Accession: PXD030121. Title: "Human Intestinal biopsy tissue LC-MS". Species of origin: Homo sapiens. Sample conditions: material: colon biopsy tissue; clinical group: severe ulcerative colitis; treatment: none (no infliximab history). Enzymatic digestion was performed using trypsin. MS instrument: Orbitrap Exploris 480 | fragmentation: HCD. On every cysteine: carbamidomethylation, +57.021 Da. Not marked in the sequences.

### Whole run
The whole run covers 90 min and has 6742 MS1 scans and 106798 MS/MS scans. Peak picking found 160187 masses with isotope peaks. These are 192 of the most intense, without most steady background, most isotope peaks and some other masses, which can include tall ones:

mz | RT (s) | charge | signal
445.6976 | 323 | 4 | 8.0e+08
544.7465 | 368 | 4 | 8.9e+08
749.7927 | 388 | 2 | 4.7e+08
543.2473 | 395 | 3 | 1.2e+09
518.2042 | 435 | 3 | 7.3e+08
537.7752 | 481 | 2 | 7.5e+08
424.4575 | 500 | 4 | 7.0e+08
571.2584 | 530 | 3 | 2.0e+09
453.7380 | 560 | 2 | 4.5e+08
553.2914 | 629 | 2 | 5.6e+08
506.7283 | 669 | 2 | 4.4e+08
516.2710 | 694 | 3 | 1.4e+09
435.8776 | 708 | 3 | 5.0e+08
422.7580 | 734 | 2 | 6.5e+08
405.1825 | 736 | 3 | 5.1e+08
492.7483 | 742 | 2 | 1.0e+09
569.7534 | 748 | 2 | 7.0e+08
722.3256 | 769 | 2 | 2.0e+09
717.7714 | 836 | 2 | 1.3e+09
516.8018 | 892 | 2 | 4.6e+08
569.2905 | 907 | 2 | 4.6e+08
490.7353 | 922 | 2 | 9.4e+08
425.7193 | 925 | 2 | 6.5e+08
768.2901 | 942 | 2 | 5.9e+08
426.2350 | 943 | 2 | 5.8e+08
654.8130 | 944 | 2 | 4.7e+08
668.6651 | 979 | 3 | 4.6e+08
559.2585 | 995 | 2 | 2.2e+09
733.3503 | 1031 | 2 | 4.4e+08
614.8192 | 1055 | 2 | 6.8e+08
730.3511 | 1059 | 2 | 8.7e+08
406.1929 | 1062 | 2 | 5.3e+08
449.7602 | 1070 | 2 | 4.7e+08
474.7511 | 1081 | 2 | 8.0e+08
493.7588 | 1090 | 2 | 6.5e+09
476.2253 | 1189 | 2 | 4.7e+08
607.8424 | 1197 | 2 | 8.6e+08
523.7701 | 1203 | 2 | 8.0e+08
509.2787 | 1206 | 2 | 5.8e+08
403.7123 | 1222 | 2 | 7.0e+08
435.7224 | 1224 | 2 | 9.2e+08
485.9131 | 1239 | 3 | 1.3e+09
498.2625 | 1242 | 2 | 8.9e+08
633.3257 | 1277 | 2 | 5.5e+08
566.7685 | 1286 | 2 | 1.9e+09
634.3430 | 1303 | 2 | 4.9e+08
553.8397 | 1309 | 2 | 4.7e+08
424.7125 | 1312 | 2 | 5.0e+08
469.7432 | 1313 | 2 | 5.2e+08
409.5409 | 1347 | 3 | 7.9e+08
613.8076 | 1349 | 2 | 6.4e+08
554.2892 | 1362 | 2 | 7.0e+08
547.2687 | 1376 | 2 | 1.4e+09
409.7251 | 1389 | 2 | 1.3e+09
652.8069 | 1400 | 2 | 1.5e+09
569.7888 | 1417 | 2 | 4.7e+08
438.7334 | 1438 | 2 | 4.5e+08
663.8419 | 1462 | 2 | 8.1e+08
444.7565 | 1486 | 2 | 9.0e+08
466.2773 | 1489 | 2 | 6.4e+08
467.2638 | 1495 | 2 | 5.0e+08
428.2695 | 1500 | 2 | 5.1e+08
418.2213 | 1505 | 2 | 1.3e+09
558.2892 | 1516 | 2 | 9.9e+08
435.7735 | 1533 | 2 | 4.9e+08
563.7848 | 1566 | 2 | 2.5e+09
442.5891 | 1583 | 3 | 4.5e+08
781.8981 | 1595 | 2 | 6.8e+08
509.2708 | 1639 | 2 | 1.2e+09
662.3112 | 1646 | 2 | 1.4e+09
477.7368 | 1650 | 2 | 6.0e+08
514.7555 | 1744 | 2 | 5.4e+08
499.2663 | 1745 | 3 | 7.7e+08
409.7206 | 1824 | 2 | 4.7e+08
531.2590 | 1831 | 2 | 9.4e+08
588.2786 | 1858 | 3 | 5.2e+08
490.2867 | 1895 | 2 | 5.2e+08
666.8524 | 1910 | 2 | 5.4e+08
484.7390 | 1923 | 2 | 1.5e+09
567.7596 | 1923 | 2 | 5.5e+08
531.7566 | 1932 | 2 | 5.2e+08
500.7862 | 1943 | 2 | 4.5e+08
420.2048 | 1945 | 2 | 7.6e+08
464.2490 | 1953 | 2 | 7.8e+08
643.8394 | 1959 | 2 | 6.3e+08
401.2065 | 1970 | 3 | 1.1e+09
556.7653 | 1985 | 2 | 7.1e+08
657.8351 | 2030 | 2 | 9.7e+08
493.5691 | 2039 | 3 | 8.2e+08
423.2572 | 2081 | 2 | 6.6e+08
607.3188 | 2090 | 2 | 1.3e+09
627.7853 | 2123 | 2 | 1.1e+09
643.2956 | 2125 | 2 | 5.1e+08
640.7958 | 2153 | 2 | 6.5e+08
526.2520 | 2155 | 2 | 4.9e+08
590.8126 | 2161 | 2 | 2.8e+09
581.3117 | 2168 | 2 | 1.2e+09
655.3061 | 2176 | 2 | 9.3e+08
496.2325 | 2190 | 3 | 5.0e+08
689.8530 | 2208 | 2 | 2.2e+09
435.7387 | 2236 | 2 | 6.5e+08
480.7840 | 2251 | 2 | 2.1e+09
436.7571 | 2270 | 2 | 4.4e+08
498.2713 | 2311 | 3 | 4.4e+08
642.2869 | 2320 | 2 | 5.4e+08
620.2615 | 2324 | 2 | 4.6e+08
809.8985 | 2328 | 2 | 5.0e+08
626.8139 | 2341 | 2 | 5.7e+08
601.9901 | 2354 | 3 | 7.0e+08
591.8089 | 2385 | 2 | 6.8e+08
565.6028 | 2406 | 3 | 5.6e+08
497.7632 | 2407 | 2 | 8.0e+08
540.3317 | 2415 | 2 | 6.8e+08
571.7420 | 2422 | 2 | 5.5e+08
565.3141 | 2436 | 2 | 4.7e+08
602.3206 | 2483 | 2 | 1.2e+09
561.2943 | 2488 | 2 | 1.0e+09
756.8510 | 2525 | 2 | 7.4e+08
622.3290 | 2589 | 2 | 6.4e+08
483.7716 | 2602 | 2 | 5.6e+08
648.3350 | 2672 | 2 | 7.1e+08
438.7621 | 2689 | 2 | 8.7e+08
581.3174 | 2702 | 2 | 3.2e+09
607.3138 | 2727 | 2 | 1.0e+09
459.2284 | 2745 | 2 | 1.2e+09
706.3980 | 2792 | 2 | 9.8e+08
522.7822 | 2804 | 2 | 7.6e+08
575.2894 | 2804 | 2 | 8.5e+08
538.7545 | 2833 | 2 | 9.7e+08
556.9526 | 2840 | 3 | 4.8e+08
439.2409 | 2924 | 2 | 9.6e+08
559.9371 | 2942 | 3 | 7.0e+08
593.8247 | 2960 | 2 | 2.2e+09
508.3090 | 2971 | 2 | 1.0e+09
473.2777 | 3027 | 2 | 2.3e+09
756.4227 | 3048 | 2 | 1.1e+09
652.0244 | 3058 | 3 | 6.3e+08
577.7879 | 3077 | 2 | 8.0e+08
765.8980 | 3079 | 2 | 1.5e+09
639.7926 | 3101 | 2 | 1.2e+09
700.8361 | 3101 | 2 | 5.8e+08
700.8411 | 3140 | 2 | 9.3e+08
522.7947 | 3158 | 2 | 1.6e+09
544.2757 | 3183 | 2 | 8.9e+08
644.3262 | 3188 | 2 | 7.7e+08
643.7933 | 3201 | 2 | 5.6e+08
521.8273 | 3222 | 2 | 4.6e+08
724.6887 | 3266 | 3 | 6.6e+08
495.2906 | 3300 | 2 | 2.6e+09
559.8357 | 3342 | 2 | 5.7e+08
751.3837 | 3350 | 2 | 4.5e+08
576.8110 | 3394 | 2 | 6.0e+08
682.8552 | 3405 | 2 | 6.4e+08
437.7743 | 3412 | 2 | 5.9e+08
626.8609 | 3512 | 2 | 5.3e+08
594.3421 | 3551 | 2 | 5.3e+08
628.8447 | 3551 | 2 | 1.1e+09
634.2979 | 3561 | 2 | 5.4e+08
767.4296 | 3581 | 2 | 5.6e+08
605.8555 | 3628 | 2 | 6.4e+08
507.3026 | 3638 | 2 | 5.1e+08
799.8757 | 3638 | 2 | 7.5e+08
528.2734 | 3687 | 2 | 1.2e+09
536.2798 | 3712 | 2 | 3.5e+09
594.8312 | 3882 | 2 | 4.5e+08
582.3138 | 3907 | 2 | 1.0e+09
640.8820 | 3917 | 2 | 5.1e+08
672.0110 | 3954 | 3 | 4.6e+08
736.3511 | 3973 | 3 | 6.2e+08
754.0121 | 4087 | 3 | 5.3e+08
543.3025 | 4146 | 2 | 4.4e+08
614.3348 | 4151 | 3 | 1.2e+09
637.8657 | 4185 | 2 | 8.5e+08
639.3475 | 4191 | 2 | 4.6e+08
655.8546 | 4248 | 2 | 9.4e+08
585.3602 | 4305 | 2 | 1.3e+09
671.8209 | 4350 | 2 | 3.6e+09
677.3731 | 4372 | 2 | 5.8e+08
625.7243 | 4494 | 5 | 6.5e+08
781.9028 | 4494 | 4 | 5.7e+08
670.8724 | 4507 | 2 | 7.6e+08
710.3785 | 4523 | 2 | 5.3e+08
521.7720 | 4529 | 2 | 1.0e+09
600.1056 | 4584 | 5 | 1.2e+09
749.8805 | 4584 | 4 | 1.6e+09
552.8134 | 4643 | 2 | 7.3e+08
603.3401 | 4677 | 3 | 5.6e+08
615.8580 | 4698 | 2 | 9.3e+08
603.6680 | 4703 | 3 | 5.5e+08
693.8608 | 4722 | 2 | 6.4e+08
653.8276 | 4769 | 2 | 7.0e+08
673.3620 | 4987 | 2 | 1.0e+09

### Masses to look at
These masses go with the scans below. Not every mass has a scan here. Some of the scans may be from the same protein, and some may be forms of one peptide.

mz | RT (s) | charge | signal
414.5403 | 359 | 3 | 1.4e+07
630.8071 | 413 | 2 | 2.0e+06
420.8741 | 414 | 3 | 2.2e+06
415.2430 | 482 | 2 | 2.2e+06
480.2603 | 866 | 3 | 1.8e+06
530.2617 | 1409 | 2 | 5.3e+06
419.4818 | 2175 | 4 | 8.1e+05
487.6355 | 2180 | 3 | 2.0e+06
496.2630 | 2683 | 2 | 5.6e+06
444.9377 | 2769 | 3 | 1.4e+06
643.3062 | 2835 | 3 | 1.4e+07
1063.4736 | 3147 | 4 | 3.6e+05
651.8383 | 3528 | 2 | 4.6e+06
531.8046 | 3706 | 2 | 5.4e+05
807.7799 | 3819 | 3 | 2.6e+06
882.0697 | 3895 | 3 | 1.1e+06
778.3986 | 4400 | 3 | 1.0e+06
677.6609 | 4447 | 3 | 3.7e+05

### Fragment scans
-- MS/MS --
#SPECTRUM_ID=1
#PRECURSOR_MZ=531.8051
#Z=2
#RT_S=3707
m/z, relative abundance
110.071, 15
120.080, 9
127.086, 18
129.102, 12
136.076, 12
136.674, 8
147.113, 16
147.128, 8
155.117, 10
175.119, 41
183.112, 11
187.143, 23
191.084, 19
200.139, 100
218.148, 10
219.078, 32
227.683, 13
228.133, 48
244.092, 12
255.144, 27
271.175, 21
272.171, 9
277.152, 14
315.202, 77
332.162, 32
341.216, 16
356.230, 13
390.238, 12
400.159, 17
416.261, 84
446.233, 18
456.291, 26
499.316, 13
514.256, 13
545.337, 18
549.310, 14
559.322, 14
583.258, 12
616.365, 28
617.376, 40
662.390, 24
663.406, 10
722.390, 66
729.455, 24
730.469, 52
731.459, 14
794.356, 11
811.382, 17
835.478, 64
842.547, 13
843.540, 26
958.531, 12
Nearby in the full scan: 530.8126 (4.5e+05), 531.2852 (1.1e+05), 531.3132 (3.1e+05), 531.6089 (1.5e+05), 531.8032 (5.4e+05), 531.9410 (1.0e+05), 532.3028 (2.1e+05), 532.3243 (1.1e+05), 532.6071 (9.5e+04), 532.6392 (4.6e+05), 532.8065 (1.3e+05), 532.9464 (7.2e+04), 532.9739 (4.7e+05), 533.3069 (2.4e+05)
Match: NLLYLMPAK [very strong, 99%]
Protein: Interleukin-18 receptor 1 (IL18R1, Q13478)
Annotated peaks: y1-H2O = 129.10 | immonium Y = 136.08 | y1 = 147.11 | a2 = 200.14 | y2 = 218.15 | b2 = 228.13 | y3 = 315.20 | b3 = 341.22 | internal LLY = 390.24 | y5 = 559.32 | b5 = 617.38 | y6 = 722.39 | y7 = 835.48

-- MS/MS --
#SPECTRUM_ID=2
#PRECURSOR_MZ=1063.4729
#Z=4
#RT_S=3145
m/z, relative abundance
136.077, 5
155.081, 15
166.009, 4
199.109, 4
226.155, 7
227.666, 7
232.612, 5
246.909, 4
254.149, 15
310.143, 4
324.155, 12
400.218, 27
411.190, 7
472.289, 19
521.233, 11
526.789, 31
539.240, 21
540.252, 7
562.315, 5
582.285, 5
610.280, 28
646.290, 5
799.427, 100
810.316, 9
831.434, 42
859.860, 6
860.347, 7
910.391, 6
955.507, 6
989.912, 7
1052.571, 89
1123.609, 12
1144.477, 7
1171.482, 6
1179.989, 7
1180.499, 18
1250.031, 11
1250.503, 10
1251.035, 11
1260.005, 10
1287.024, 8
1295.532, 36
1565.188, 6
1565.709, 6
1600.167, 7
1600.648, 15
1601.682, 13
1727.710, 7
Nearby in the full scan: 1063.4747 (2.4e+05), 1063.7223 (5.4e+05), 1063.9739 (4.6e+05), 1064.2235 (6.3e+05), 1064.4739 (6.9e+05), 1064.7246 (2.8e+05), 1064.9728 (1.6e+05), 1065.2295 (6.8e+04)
Match: GHHWQGPACENGCQVTGTFYACAPPESQAPGVPTEPSIR [strong, 90%]
Protein: Interferon regulatory factor 4 (IRF4, Q15306)
Annotated peaks: immonium Y = 136.08 | internal GP = 155.08 | internal PT = 199.11 | internal PGV = 254.15 | internal PPE = 324.16 | y7^2+ = 400.22 | internal PPES = 411.19 | y4 = 472.29 | y10^2+ = 526.79 | y11^2+ = 562.32 | internal PPESQA = 610.28 | b5 = 646.29 | y7 = 799.43 | b14^2+ = 810.32 | y16^2+ = 831.43 | b15^2+ = 859.86 | b16^2+ = 910.39 | y9 = 955.51 | y10 = 1052.57 | y11 = 1123.61 | b20^2+ = 1144.48 | b21-NH3^2+ = 1171.48 | b21^2+ = 1179.99 | b21^2+ 13C = 1180.50 | b22^2+ = 1260.01 | b23-NH3^2+ = 1287.02 | b23^2+ = 1295.53 | b29^2+ = 1600.17

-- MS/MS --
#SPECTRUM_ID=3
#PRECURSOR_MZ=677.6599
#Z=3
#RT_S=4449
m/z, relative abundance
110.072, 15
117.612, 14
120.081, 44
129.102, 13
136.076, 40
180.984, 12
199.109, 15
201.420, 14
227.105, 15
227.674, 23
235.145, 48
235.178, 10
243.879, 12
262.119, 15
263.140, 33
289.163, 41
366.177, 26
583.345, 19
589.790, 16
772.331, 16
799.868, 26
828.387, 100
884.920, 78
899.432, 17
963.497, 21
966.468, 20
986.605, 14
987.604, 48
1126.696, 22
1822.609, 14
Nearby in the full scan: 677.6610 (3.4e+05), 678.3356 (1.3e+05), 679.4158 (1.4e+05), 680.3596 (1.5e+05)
Match: VYIGSFWAQPLQNTDNR + a sodium ion in place of a proton (+21.982 Da) (site open) [weak, 40%]; anything else [weak, 60%]
Protein: EH domain-containing protein 4 (EHD4, Q9H223), if the peptide is right
Annotated peaks: immonium F = 120.08 | immonium Y = 136.08 | a2 = 235.15 | b2 = 263.14 | y2 = 289.16 | y10^2+ = 589.79 | y13^2+ = 799.87 | y14^2+ = 828.39 | y15^2+ = 884.92 | y16^2+ = 966.47

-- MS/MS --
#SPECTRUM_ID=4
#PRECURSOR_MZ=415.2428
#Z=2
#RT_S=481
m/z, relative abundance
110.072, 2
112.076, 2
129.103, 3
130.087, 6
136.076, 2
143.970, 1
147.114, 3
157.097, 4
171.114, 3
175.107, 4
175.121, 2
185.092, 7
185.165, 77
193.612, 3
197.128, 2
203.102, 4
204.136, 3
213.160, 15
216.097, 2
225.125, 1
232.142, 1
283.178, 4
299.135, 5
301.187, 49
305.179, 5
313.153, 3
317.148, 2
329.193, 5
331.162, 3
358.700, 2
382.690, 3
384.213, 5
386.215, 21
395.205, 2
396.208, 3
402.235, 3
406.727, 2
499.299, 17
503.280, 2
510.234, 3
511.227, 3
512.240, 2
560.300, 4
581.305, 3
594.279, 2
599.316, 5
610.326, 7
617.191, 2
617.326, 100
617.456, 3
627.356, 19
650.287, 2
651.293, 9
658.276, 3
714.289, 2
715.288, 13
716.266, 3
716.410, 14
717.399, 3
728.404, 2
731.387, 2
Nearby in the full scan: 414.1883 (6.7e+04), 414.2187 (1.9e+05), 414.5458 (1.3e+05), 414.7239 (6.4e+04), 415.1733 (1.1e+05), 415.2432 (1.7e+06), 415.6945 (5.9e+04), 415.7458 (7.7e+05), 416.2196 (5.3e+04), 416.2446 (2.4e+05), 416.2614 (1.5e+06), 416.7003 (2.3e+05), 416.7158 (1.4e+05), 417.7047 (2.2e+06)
Match: LVGGTTPGK [very strong, 99%]
Protein: Succinate--CoA ligase [ADP/GDP-forming] subunit alpha, mitochondrial (SUCLG1, P53597)
Annotated peaks: y1-H2O = 129.10 | y1-NH3 = 130.09 | y1 = 147.11 | internal VG = 157.10 | a2 = 185.17 | y2 = 204.14 | b2 = 213.16 | internal GGT = 216.10 | y3-H2O = 283.18 | y3 = 301.19 | internal GGTT = 317.15 | y8^2+ = 358.70 | y4 = 402.24 | p-NH3^2+ = 406.73 | y5 = 503.28 | y6 = 560.30 | y7-H2O = 599.32 | y7 = 617.33
Apparently also in the isolation window: TTQLGPGR, charge 2, m/z 415.23; its peaks: b2 = 203.10 | y2 = 232.14 | y3 = 329.19 | b3 = 331.16 | y4 = 386.22 | y5 = 499.30 | y6 = 627.36 | y7 = 728.40

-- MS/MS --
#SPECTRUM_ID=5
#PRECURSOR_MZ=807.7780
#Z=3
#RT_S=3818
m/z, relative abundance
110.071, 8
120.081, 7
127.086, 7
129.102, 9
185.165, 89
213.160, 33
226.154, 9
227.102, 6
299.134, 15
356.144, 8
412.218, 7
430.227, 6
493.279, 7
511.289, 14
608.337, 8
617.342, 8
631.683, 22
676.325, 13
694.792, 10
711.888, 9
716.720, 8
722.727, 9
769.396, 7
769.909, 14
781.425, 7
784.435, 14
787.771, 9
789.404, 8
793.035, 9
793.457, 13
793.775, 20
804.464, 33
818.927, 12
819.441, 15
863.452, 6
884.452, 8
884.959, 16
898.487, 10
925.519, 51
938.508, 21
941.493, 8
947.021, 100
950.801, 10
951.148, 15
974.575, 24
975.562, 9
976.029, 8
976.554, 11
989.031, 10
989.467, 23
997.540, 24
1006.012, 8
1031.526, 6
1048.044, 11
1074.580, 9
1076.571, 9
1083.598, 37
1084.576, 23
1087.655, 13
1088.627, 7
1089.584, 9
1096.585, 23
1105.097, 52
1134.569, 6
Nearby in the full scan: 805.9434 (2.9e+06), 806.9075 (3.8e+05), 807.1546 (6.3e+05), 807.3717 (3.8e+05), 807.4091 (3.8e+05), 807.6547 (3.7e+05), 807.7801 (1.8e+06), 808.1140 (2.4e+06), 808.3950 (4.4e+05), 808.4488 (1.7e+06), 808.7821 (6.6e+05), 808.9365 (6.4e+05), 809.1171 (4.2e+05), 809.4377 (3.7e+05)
Match: LVGGTTPGK[Carbamyl]GGQTHLGLPVFNTVK [weak, 40%]; anything else [weak, 60%]
Protein: Succinate--CoA ligase [ADP/GDP-forming] subunit alpha, mitochondrial (SUCLG1, P53597), if the peptide is right
Annotated peaks: immonium H = 110.07 | immonium F = 120.08 | y1-H2O = 129.10 | a2 = 185.17 | b2 = 213.16 | b6-H2O = 511.29 | y5 = 608.34 | y15^2+ = 784.44 | y7 = 804.46 | y17^2+ = 898.49 | y18-NH3^2+ = 938.51 | y18^2+ = 947.02 | y9 = 974.58 | y19-NH3^2+ = 989.03 | y19^2+ = 997.54 | y21^2+ = 1076.57 | y10 = 1087.66 | b12 = 1096.59 | y22^2+ = 1105.10

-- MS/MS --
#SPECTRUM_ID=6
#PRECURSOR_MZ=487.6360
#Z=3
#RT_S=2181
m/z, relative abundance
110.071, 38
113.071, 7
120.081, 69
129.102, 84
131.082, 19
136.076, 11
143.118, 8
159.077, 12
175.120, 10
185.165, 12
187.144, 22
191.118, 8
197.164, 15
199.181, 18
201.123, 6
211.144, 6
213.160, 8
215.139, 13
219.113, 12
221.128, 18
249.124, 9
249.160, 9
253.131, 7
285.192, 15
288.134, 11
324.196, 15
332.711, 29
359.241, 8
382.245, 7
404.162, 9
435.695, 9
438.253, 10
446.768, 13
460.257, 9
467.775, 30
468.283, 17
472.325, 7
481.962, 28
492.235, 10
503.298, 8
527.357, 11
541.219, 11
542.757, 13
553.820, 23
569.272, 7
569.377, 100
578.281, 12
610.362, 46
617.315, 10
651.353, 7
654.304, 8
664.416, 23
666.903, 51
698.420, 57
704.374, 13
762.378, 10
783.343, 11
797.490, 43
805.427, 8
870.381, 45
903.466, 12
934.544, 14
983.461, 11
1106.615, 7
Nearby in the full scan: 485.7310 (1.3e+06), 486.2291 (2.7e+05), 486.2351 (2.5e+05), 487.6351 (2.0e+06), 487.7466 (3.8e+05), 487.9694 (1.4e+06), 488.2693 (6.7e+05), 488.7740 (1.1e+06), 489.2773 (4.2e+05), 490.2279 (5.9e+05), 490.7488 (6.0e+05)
Match: KLITAHVEPLLAR [very strong, 99%]
Protein: Interferon regulatory factor 4 (IRF4, Q15306)
Annotated peaks: immonium H = 110.07 | y1 = 175.12 | internal IT-CO = 187.14 | internal PL = 211.14 | internal IT = 215.14 | y5^2+ = 285.19 | b6-NH3^2+ = 324.20 | b6^2+ = 332.71 | y3 = 359.24 | b7^2+ = 382.25 | b8-NH3^2+ = 438.25 | b8^2+ = 446.77 | y8^2+ = 467.78 | y4 = 472.33 | p-NH3^3+ = 481.96 | y9^2+ = 503.30 | b5 = 527.36 | y10^2+ = 553.82 | y5 = 569.38 | y11^2+ = 610.36 | b6 = 664.42 | y12^2+ = 666.90 | y6 = 698.42 | y7 = 797.49 | y8 = 934.54

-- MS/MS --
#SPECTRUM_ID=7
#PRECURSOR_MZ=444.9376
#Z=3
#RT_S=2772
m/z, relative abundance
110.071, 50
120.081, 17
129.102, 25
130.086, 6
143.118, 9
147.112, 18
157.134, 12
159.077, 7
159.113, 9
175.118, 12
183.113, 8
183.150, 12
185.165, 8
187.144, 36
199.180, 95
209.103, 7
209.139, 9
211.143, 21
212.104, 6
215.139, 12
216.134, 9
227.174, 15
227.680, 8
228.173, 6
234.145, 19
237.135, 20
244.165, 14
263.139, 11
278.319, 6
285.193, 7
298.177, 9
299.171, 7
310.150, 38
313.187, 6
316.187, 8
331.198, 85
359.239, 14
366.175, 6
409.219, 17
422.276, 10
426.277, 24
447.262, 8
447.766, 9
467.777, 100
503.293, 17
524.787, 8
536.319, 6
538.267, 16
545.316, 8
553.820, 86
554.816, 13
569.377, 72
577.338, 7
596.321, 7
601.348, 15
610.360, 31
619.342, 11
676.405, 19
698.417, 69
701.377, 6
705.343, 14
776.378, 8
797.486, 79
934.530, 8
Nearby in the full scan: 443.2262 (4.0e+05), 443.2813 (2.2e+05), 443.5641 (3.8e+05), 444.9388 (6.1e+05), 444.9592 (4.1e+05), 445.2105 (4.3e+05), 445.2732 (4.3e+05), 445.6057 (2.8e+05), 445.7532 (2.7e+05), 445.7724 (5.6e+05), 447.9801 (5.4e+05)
Compared with scan 6, this peptide measures about 128.10 Da lighter. Recurring here: scan 6's y5, y5^2+, y6, y7, y8^2+, y9^2+, y10^2+ and y11^2+. Shifted by that mass: that scan's b6 to 536.32 (b5 here).
Match: LITAHVEPLLAR [very strong, 99%]
Protein: Interferon regulatory factor 4 (IRF4, Q15306)
Annotated peaks: immonium H = 110.07 | y1 = 175.12 | internal PL-CO = 183.15 | internal IT-CO = 187.14 | a2 = 199.18 | internal AH = 209.10 | internal HV-CO = 209.14 | internal PL = 211.14 | internal IT = 215.14 | b2 = 227.17 | internal HV = 237.14 | y5^2+ = 285.19 | internal TAH = 310.15 | y3 = 359.24 | internal HVE = 366.18 | internal TAHV = 409.22 | y8^2+ = 467.78 | y9^2+ = 503.29 | b5 = 536.32 | y10^2+ = 553.82 | y5 = 569.38 | y11-H2O^2+ = 601.35 | y11^2+ = 610.36 | y6 = 698.42 | y7 = 797.49

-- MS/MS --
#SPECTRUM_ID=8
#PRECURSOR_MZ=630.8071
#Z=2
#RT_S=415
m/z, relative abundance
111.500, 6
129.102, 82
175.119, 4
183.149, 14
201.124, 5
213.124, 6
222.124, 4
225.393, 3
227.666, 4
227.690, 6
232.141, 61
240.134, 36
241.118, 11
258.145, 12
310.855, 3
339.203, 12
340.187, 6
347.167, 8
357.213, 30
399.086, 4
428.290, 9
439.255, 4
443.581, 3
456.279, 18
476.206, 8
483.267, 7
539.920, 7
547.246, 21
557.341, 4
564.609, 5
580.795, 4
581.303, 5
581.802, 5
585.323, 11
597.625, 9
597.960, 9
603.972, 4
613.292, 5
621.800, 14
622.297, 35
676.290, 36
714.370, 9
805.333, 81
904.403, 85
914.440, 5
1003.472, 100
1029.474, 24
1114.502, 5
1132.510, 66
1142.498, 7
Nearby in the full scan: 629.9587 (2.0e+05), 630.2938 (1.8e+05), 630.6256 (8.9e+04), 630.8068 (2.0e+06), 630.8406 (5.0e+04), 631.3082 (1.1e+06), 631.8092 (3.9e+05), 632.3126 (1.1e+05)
Match: KEVVEEAEN[Deamidated]GR [very strong, 99%]
Protein: Prothymosin alpha (PTMA, P06454)
Annotated peaks: y1 = 175.12 | y2 = 232.14 | b2-H2O = 240.13 | b2-NH3 = 241.12 | b2 = 258.15 | b3-H2O = 339.20 | b3-NH3 = 340.19 | y3 = 347.17 | b3 = 357.21 | a4 = 428.29 | b4-NH3 = 439.26 | b4 = 456.28 | y4 = 476.21 | y5 = 547.25 | b5 = 585.32 | p-H2O^2+ = 621.80 | p-NH3^2+ = 622.30 | y6 = 676.29 | b6 = 714.37 | y7 = 805.33 | y8 = 904.40 | b8 = 914.44 | y9 = 1003.47 | b9 = 1029.47 | y10-H2O = 1114.50 | y10 = 1132.51

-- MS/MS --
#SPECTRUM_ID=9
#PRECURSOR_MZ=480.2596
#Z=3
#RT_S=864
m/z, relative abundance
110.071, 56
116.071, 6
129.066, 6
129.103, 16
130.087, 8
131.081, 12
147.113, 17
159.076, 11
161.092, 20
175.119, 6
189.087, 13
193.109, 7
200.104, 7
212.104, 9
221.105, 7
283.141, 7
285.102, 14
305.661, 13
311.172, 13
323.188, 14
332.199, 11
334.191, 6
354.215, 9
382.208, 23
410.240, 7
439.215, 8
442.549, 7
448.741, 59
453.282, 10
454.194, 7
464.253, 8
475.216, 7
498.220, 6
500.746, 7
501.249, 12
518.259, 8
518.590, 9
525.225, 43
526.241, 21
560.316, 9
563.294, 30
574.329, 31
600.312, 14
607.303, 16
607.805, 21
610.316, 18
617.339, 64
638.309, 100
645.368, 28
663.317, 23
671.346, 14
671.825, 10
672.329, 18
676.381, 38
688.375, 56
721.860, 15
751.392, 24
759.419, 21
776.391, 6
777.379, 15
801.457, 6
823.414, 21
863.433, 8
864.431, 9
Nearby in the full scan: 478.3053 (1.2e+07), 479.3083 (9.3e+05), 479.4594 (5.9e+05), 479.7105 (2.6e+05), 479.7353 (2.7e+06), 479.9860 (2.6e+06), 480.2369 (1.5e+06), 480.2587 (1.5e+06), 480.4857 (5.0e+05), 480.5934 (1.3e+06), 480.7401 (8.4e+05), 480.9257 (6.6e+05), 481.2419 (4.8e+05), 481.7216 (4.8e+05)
Match: MGHAGAIIAGGK[Carbamyl]GGAK [strong, 90%]
Protein: Succinate--CoA ligase [ADP/GDP-forming] subunit alpha, mitochondrial (SUCLG1, P53597)
Annotated peaks: immonium H = 110.07 | y1-H2O = 129.10 | y1-NH3 = 130.09 | y1 = 147.11 | internal AGA = 200.10 | b6 = 525.23 | y6 = 560.32 | y7-NH3 = 600.31 | a7 = 610.32 | y7 = 617.34 | b7 = 638.31 | y8-NH3 = 671.35 | y8 = 688.38 | b8 = 751.39 | y9 = 801.46

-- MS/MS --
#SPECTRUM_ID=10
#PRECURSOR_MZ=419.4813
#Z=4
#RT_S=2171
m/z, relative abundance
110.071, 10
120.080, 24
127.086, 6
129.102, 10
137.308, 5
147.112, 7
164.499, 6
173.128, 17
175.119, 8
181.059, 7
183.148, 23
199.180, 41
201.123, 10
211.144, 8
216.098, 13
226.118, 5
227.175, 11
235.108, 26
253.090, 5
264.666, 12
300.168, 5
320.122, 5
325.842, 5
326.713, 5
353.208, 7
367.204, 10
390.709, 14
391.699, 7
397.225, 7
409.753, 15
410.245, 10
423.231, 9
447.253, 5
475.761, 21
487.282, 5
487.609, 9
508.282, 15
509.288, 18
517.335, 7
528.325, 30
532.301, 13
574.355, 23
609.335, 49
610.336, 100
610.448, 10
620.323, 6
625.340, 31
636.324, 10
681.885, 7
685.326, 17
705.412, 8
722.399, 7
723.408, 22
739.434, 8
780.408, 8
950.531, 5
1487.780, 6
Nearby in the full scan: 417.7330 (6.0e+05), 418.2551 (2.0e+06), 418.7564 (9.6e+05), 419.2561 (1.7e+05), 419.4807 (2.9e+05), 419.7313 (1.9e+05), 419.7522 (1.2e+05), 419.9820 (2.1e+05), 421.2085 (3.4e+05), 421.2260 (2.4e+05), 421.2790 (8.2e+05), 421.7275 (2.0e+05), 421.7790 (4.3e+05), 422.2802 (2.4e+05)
Match: SQPIWIGLHDPQKR [very strong, 99%]
Protein: Regenerating islet-derived protein 4 (REG4, Q9BYZ8)
Annotated peaks: immonium H = 110.07 | y1 = 175.12 | b2 = 216.10 | y4^2+ = 264.67 | y6^2+ = 390.71 | internal PIW = 397.23 | y7^2+ = 447.25 | y8^2+ = 475.76 | y12^3+ = 487.28 | y4 = 528.33 | y9^2+ = 532.30 | y10^2+ = 625.34 | y11^2+ = 681.89 | y6 = 780.41

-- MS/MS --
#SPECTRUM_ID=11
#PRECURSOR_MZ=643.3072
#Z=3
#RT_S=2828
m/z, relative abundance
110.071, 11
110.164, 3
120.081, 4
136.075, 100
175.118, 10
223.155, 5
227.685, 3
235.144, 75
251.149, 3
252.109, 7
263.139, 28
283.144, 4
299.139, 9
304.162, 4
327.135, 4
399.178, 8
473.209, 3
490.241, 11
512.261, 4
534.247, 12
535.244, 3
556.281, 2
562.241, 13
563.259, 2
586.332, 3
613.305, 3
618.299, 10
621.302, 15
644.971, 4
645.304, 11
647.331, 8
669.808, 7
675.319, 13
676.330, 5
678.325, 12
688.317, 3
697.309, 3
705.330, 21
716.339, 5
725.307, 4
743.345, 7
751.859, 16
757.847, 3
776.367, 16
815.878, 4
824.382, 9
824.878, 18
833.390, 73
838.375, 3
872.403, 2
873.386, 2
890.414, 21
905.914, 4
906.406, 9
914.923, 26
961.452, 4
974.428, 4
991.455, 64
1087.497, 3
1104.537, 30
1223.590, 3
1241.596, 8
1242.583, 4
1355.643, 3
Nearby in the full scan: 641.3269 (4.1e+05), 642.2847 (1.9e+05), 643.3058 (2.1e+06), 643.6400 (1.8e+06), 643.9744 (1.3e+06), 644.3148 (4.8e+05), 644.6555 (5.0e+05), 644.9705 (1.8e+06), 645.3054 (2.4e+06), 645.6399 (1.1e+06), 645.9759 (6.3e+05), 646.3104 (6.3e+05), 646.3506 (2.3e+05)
Match: VYYFNHITNASQWER [very strong, 99%]
Protein: Peptidyl-prolyl cis-trans isomerase NIMA-interacting 1 (PIN1, Q13526)
Annotated peaks: immonium H = 110.07 | immonium F = 120.08 | immonium Y = 136.08 | y1 = 175.12 | internal HI-CO = 223.16 | a2 = 235.14 | internal HI = 251.15 | internal NH = 252.11 | b2 = 263.14 | internal YY-CO = 299.14 | y2 = 304.16 | internal YY = 327.14 | internal FNH = 399.18 | y3-NH3 = 473.21 | y3 = 490.24 | internal FNHI = 512.26 | internal YFNH = 562.24 | y4 = 618.30 | y10^2+ = 621.30 | y11-NH3^2+ = 669.81 | y11^2+ = 678.33 | y5 = 705.33 | y12-NH3^2+ = 743.35 | y12^2+ = 751.86 | y6 = 776.37 | b6 = 824.38 | y13-NH3^2+ = 824.88 | y13^2+ = 833.39 | y7-H2O = 872.40 | y7-NH3 = 873.39 | y7 = 890.41 | y14-H2O^2+ = 905.91 | y14-NH3^2+ = 906.41 | y14^2+ = 914.92 | y8-NH3 = 974.43 | y8 = 991.46 | y9 = 1104.54 | b10 = 1223.59 | y10 = 1241.60 | y11 = 1355.64

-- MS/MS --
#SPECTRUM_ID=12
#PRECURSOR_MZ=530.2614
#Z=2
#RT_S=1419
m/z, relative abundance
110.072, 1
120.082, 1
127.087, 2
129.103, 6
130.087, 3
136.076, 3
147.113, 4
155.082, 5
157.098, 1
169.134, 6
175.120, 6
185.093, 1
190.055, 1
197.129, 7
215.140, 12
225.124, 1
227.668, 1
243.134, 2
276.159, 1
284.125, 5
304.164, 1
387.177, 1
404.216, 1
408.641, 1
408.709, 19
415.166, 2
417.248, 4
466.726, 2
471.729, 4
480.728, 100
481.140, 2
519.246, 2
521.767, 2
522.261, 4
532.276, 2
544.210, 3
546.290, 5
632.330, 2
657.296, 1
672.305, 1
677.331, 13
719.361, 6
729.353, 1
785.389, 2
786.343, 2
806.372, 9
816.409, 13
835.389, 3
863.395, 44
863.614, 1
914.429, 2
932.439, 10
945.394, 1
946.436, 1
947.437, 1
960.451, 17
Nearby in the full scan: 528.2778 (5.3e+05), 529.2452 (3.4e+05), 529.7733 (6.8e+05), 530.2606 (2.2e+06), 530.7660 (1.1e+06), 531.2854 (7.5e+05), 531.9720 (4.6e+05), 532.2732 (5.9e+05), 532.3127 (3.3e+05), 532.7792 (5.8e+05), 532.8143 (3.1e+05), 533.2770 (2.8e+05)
Match: VPGEMEIER [very strong, 99%]
Protein: Cytoglobin (CYGB, Q8WWM9)
Annotated peaks: internal PG-CO = 127.09 | internal PG = 155.08 | a2 = 169.13 | y1 = 175.12 | b2 = 197.13 | internal EI-CO = 215.14 | internal EI-H2O = 225.12 | internal EI = 243.13 | internal PGE = 284.13 | y2 = 304.16 | internal PGEM = 415.17 | y3 = 417.25 | y8^2+ = 480.73 | internal PGEME = 544.21 | y4 = 546.29 | internal PGEMEI = 657.30 | y5 = 677.33 | y6 = 806.37 | y7 = 863.40 | y8 = 960.45

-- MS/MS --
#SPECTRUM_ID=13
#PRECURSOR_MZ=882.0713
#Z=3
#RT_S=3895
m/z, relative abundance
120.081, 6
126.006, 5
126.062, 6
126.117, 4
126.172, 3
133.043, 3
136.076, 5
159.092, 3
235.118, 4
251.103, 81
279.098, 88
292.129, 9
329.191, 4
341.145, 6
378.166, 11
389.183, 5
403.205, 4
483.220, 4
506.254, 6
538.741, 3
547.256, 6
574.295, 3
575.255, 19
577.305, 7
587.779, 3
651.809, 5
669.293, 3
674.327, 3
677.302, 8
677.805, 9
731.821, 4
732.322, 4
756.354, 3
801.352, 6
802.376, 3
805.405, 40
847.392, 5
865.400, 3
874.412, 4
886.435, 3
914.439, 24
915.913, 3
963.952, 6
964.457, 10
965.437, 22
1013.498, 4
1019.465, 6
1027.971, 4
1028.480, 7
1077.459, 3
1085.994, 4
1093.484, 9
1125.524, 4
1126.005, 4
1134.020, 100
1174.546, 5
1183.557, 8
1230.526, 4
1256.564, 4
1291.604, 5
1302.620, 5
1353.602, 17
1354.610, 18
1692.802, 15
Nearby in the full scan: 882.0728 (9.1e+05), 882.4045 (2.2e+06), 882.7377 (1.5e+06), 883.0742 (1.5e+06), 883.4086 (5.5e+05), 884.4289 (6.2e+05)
Match: DYVPDQPHPEIPYQCPMTFGPR [very strong, 99%]
Protein: Interferon regulatory factor 4 (IRF4, Q15306)
Annotated peaks: immonium F = 120.08 | immonium C(cam) = 133.04 | immonium Y = 136.08 | internal PH = 235.12 | a2 = 251.10 | b2 = 279.10 | internal YQ = 292.13 | y3 = 329.19 | internal PDQ = 341.15 | b3 = 378.17 | internal PYQ = 389.18 | y7^2+ = 403.21 | y8^2+ = 483.22 | y9-NH3^2+ = 538.74 | y9^2+ = 547.26 | internal PHPEI = 574.30 | internal PDQPH = 575.26 | y5 = 577.31 | y11^2+ = 677.30 | y11^2+ 13C = 677.81 | y19^3+ = 756.35 | y7 = 805.41 | y16^2+ = 963.95 | y16^2+ 13C = 964.46 | y8 = 965.44 | y17-NH3^2+ = 1019.47 | y17^2+ = 1027.97 | y17^2+ 13C = 1028.48 | y9 = 1093.48 | y19-NH3^2+ = 1125.52 | y19^2+ = 1134.02 | y20-H2O^2+ = 1174.55 | y20^2+ = 1183.56 | y10 = 1256.56 | b11 = 1291.60 | y11 = 1353.60 | y11 13C = 1354.61 | y14 = 1692.80

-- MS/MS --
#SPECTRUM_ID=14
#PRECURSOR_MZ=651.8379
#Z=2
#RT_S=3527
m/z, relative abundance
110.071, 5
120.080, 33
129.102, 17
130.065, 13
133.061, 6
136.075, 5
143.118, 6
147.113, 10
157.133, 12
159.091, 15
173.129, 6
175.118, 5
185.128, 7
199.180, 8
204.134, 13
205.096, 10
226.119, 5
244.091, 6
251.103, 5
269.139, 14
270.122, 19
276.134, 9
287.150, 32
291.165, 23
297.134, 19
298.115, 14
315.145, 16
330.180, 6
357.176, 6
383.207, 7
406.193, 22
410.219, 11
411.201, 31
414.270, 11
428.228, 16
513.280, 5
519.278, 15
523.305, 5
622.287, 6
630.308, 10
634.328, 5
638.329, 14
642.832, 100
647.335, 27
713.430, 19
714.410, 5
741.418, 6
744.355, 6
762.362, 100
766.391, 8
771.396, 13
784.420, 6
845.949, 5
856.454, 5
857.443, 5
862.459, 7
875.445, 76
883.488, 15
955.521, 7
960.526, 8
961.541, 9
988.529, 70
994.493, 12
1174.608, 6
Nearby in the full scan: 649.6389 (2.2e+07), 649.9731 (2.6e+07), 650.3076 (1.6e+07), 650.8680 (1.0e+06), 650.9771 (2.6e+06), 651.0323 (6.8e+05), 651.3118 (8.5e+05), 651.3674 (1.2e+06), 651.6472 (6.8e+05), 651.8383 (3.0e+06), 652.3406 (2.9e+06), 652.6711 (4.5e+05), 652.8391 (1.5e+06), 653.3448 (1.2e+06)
Match: QWLIDQIDSGK [very strong, 99%]
Protein: Interferon regulatory factor 4 (IRF4, Q15306)
Annotated peaks: y1-H2O = 129.10 | y1 = 147.11 | immonium W = 159.09 | y2 = 204.13 | internal DQ = 244.09 | a2 = 287.15 | y3 = 291.17 | b2-H2O = 297.13 | b2-NH3 = 298.12 | b2 = 315.15 | internal IDQ = 357.18 | y4 = 406.19 | b3-H2O = 410.22 | b3-NH3 = 411.20 | b3 = 428.23 | y5 = 519.28 | b4-H2O = 523.31 | y6-NH3 = 630.31 | b5-H2O = 638.33 | p-H2O^2+ = 642.83 | y6 = 647.34 | y7-H2O = 744.36 | y7 = 762.36 | b6-H2O = 766.39 | y8-H2O = 857.44 | y8 = 875.45 | y9 = 988.53 | b8-H2O = 994.49 | y10 = 1174.61

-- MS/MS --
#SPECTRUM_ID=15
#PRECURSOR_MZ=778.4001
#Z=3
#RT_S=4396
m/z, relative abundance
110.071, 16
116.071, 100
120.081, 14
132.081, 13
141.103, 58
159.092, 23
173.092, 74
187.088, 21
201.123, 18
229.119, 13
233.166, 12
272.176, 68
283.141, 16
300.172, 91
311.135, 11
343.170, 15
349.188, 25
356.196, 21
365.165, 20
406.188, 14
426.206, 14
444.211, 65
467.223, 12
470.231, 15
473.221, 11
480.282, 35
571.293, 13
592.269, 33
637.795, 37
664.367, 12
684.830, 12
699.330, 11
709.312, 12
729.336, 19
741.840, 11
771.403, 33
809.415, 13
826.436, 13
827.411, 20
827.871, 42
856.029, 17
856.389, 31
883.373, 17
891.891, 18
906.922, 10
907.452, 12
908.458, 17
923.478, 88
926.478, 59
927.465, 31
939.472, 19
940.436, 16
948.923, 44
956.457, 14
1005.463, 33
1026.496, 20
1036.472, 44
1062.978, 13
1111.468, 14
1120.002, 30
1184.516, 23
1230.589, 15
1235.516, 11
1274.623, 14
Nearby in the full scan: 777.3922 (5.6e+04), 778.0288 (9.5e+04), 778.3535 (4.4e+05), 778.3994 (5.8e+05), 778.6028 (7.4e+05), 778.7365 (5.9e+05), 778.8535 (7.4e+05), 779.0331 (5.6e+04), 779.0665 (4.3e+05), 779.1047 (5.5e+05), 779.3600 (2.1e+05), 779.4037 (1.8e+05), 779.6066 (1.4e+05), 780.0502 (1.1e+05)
Match: EVGWVQQVPNATTPPATLPSSGP [strong, 90%]
Protein: Cytoglobin (CYGB, Q8WWM9)
Annotated peaks: y1 = 116.07 | immonium W = 159.09 | y2 = 173.09 | a2 = 201.12 | b2 = 229.12 | internal PNA = 283.14 | internal VQQ = 356.20 | y5-H2O = 426.21 | y5 = 444.21 | internal PPATL = 480.28 | b5 = 571.29 | y9 = 826.44 | b7 = 827.41 | b8-H2O = 908.46 | y10 = 923.48 | b8 = 926.48
Apparently also in the isolation window: LWLDNTENDLNQGDDHGFSPLHWACR, charge 4, m/z 778.35; its peaks: b2 = 300.17 | y3 = 406.19 | y4 = 592.27 | y7 = 939.47 | y8 = 1026.50 | y10 = 1230.59

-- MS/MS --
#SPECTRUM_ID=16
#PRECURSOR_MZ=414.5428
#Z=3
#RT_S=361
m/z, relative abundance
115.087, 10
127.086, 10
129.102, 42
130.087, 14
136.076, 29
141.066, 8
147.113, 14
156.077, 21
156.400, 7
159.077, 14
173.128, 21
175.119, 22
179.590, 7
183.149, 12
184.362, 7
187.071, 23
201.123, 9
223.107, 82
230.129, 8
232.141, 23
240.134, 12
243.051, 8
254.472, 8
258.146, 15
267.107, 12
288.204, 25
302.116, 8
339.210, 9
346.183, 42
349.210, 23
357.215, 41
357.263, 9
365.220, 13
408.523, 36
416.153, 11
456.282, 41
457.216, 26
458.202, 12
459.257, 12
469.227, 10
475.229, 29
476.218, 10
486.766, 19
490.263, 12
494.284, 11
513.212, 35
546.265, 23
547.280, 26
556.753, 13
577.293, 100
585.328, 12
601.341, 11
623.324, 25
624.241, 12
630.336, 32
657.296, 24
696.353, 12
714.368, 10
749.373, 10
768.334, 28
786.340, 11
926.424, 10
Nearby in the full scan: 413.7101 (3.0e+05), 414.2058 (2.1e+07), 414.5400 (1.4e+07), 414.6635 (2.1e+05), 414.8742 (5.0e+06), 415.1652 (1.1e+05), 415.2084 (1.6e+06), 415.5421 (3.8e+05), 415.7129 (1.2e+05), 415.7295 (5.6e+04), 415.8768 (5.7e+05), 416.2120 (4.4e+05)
Relative to scan 8, this peptide measures about 18.99 Da lighter. The peaks in common include that scan's b2, b3, b4, b5, y1 and y2. Moved by the same mass: scan 8's y6 to 657.30, y7 to 786.34.
Match: KEVVEE[Dehydrated]AENGR [strong, 85%]; anything else [very weak, 15%]
Protein: Prothymosin alpha (PTMA, P06454)
Annotated peaks: y1 = 175.12 | y2 = 232.14 | b2-H2O = 240.13 | b2 = 258.15 | y3 = 346.18 | b3 = 357.22 | b4 = 456.28 | y4-H2O = 457.22 | y4-NH3 = 458.20 | y4 = 475.23 | y5 = 546.27 | b5 = 585.33 | y6 = 657.30 | b6 = 696.35 | y7-H2O = 768.33 | y7 = 786.34

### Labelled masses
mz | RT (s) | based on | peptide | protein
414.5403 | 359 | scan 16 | KEVVEE[Dehydrated]AENGR | PTMA
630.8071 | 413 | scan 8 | KEVVEEAEN[Deamidated]GR | PTMA
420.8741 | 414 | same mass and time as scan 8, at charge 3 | KEVVEEAEN[Deamidated]GR | PTMA
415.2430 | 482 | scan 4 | LVGGTTPGK | SUCLG1
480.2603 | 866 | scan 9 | MGHAGAIIAGGK[Carbamyl]GGAK | SUCLG1
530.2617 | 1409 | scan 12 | VPGEMEIER | CYGB
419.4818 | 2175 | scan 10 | SQPIWIGLHDPQKR | REG4
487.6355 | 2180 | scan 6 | KLITAHVEPLLAR | IRF4
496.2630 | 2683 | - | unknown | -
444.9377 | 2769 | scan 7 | LITAHVEPLLAR | IRF4
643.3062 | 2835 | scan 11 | VYYFNHITNASQWER | PIN1
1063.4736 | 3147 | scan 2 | GHHWQGPACENGCQVTGTFYACAPPESQAPGVPTEPSIR | IRF4
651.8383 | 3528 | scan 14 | QWLIDQIDSGK | IRF4
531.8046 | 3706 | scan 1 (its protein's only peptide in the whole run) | NLLYLMPAK | IL18R1 (rests on one peptide)
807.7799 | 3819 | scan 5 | LVGGTTPGK[Carbamyl]GGQTHLGLPVFNTVK (only a guess) | SUCLG1, if the peptide is right
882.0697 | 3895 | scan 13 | DYVPDQPHPEIPYQCPMTFGPR | IRF4
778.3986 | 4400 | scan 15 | EVGWVQQVPNATTPPATLPSSGP | CYGB
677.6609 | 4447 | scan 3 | VYIGSFWAQPLQNTDNR, carrying a sodium ion in place of a proton (+21.982 Da) at an undetermined site (only a guess) | EHD4, if the peptide is right

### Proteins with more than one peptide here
- Scans 2, 6, 7, 13 and 14: 5 peptides of Interferon regulatory factor 4 (IRF4, Q15306). These scans cover residues 26-36, 180-240 and 399-411 of its 451 residues.
- Scans 4 and 9: 2 peptides of Succinate--CoA ligase [ADP/GDP-forming] subunit alpha, mitochondrial (SUCLG1, P53597). These scans cover residues 82-90 and 297-312 of its 346 residues. Scan 5 may belong here too.
- Scans 12 and 15: 2 peptides of Cytoglobin (CYGB, Q8WWM9). These scans cover residues 4-12 and 168-190 of its 190 residues.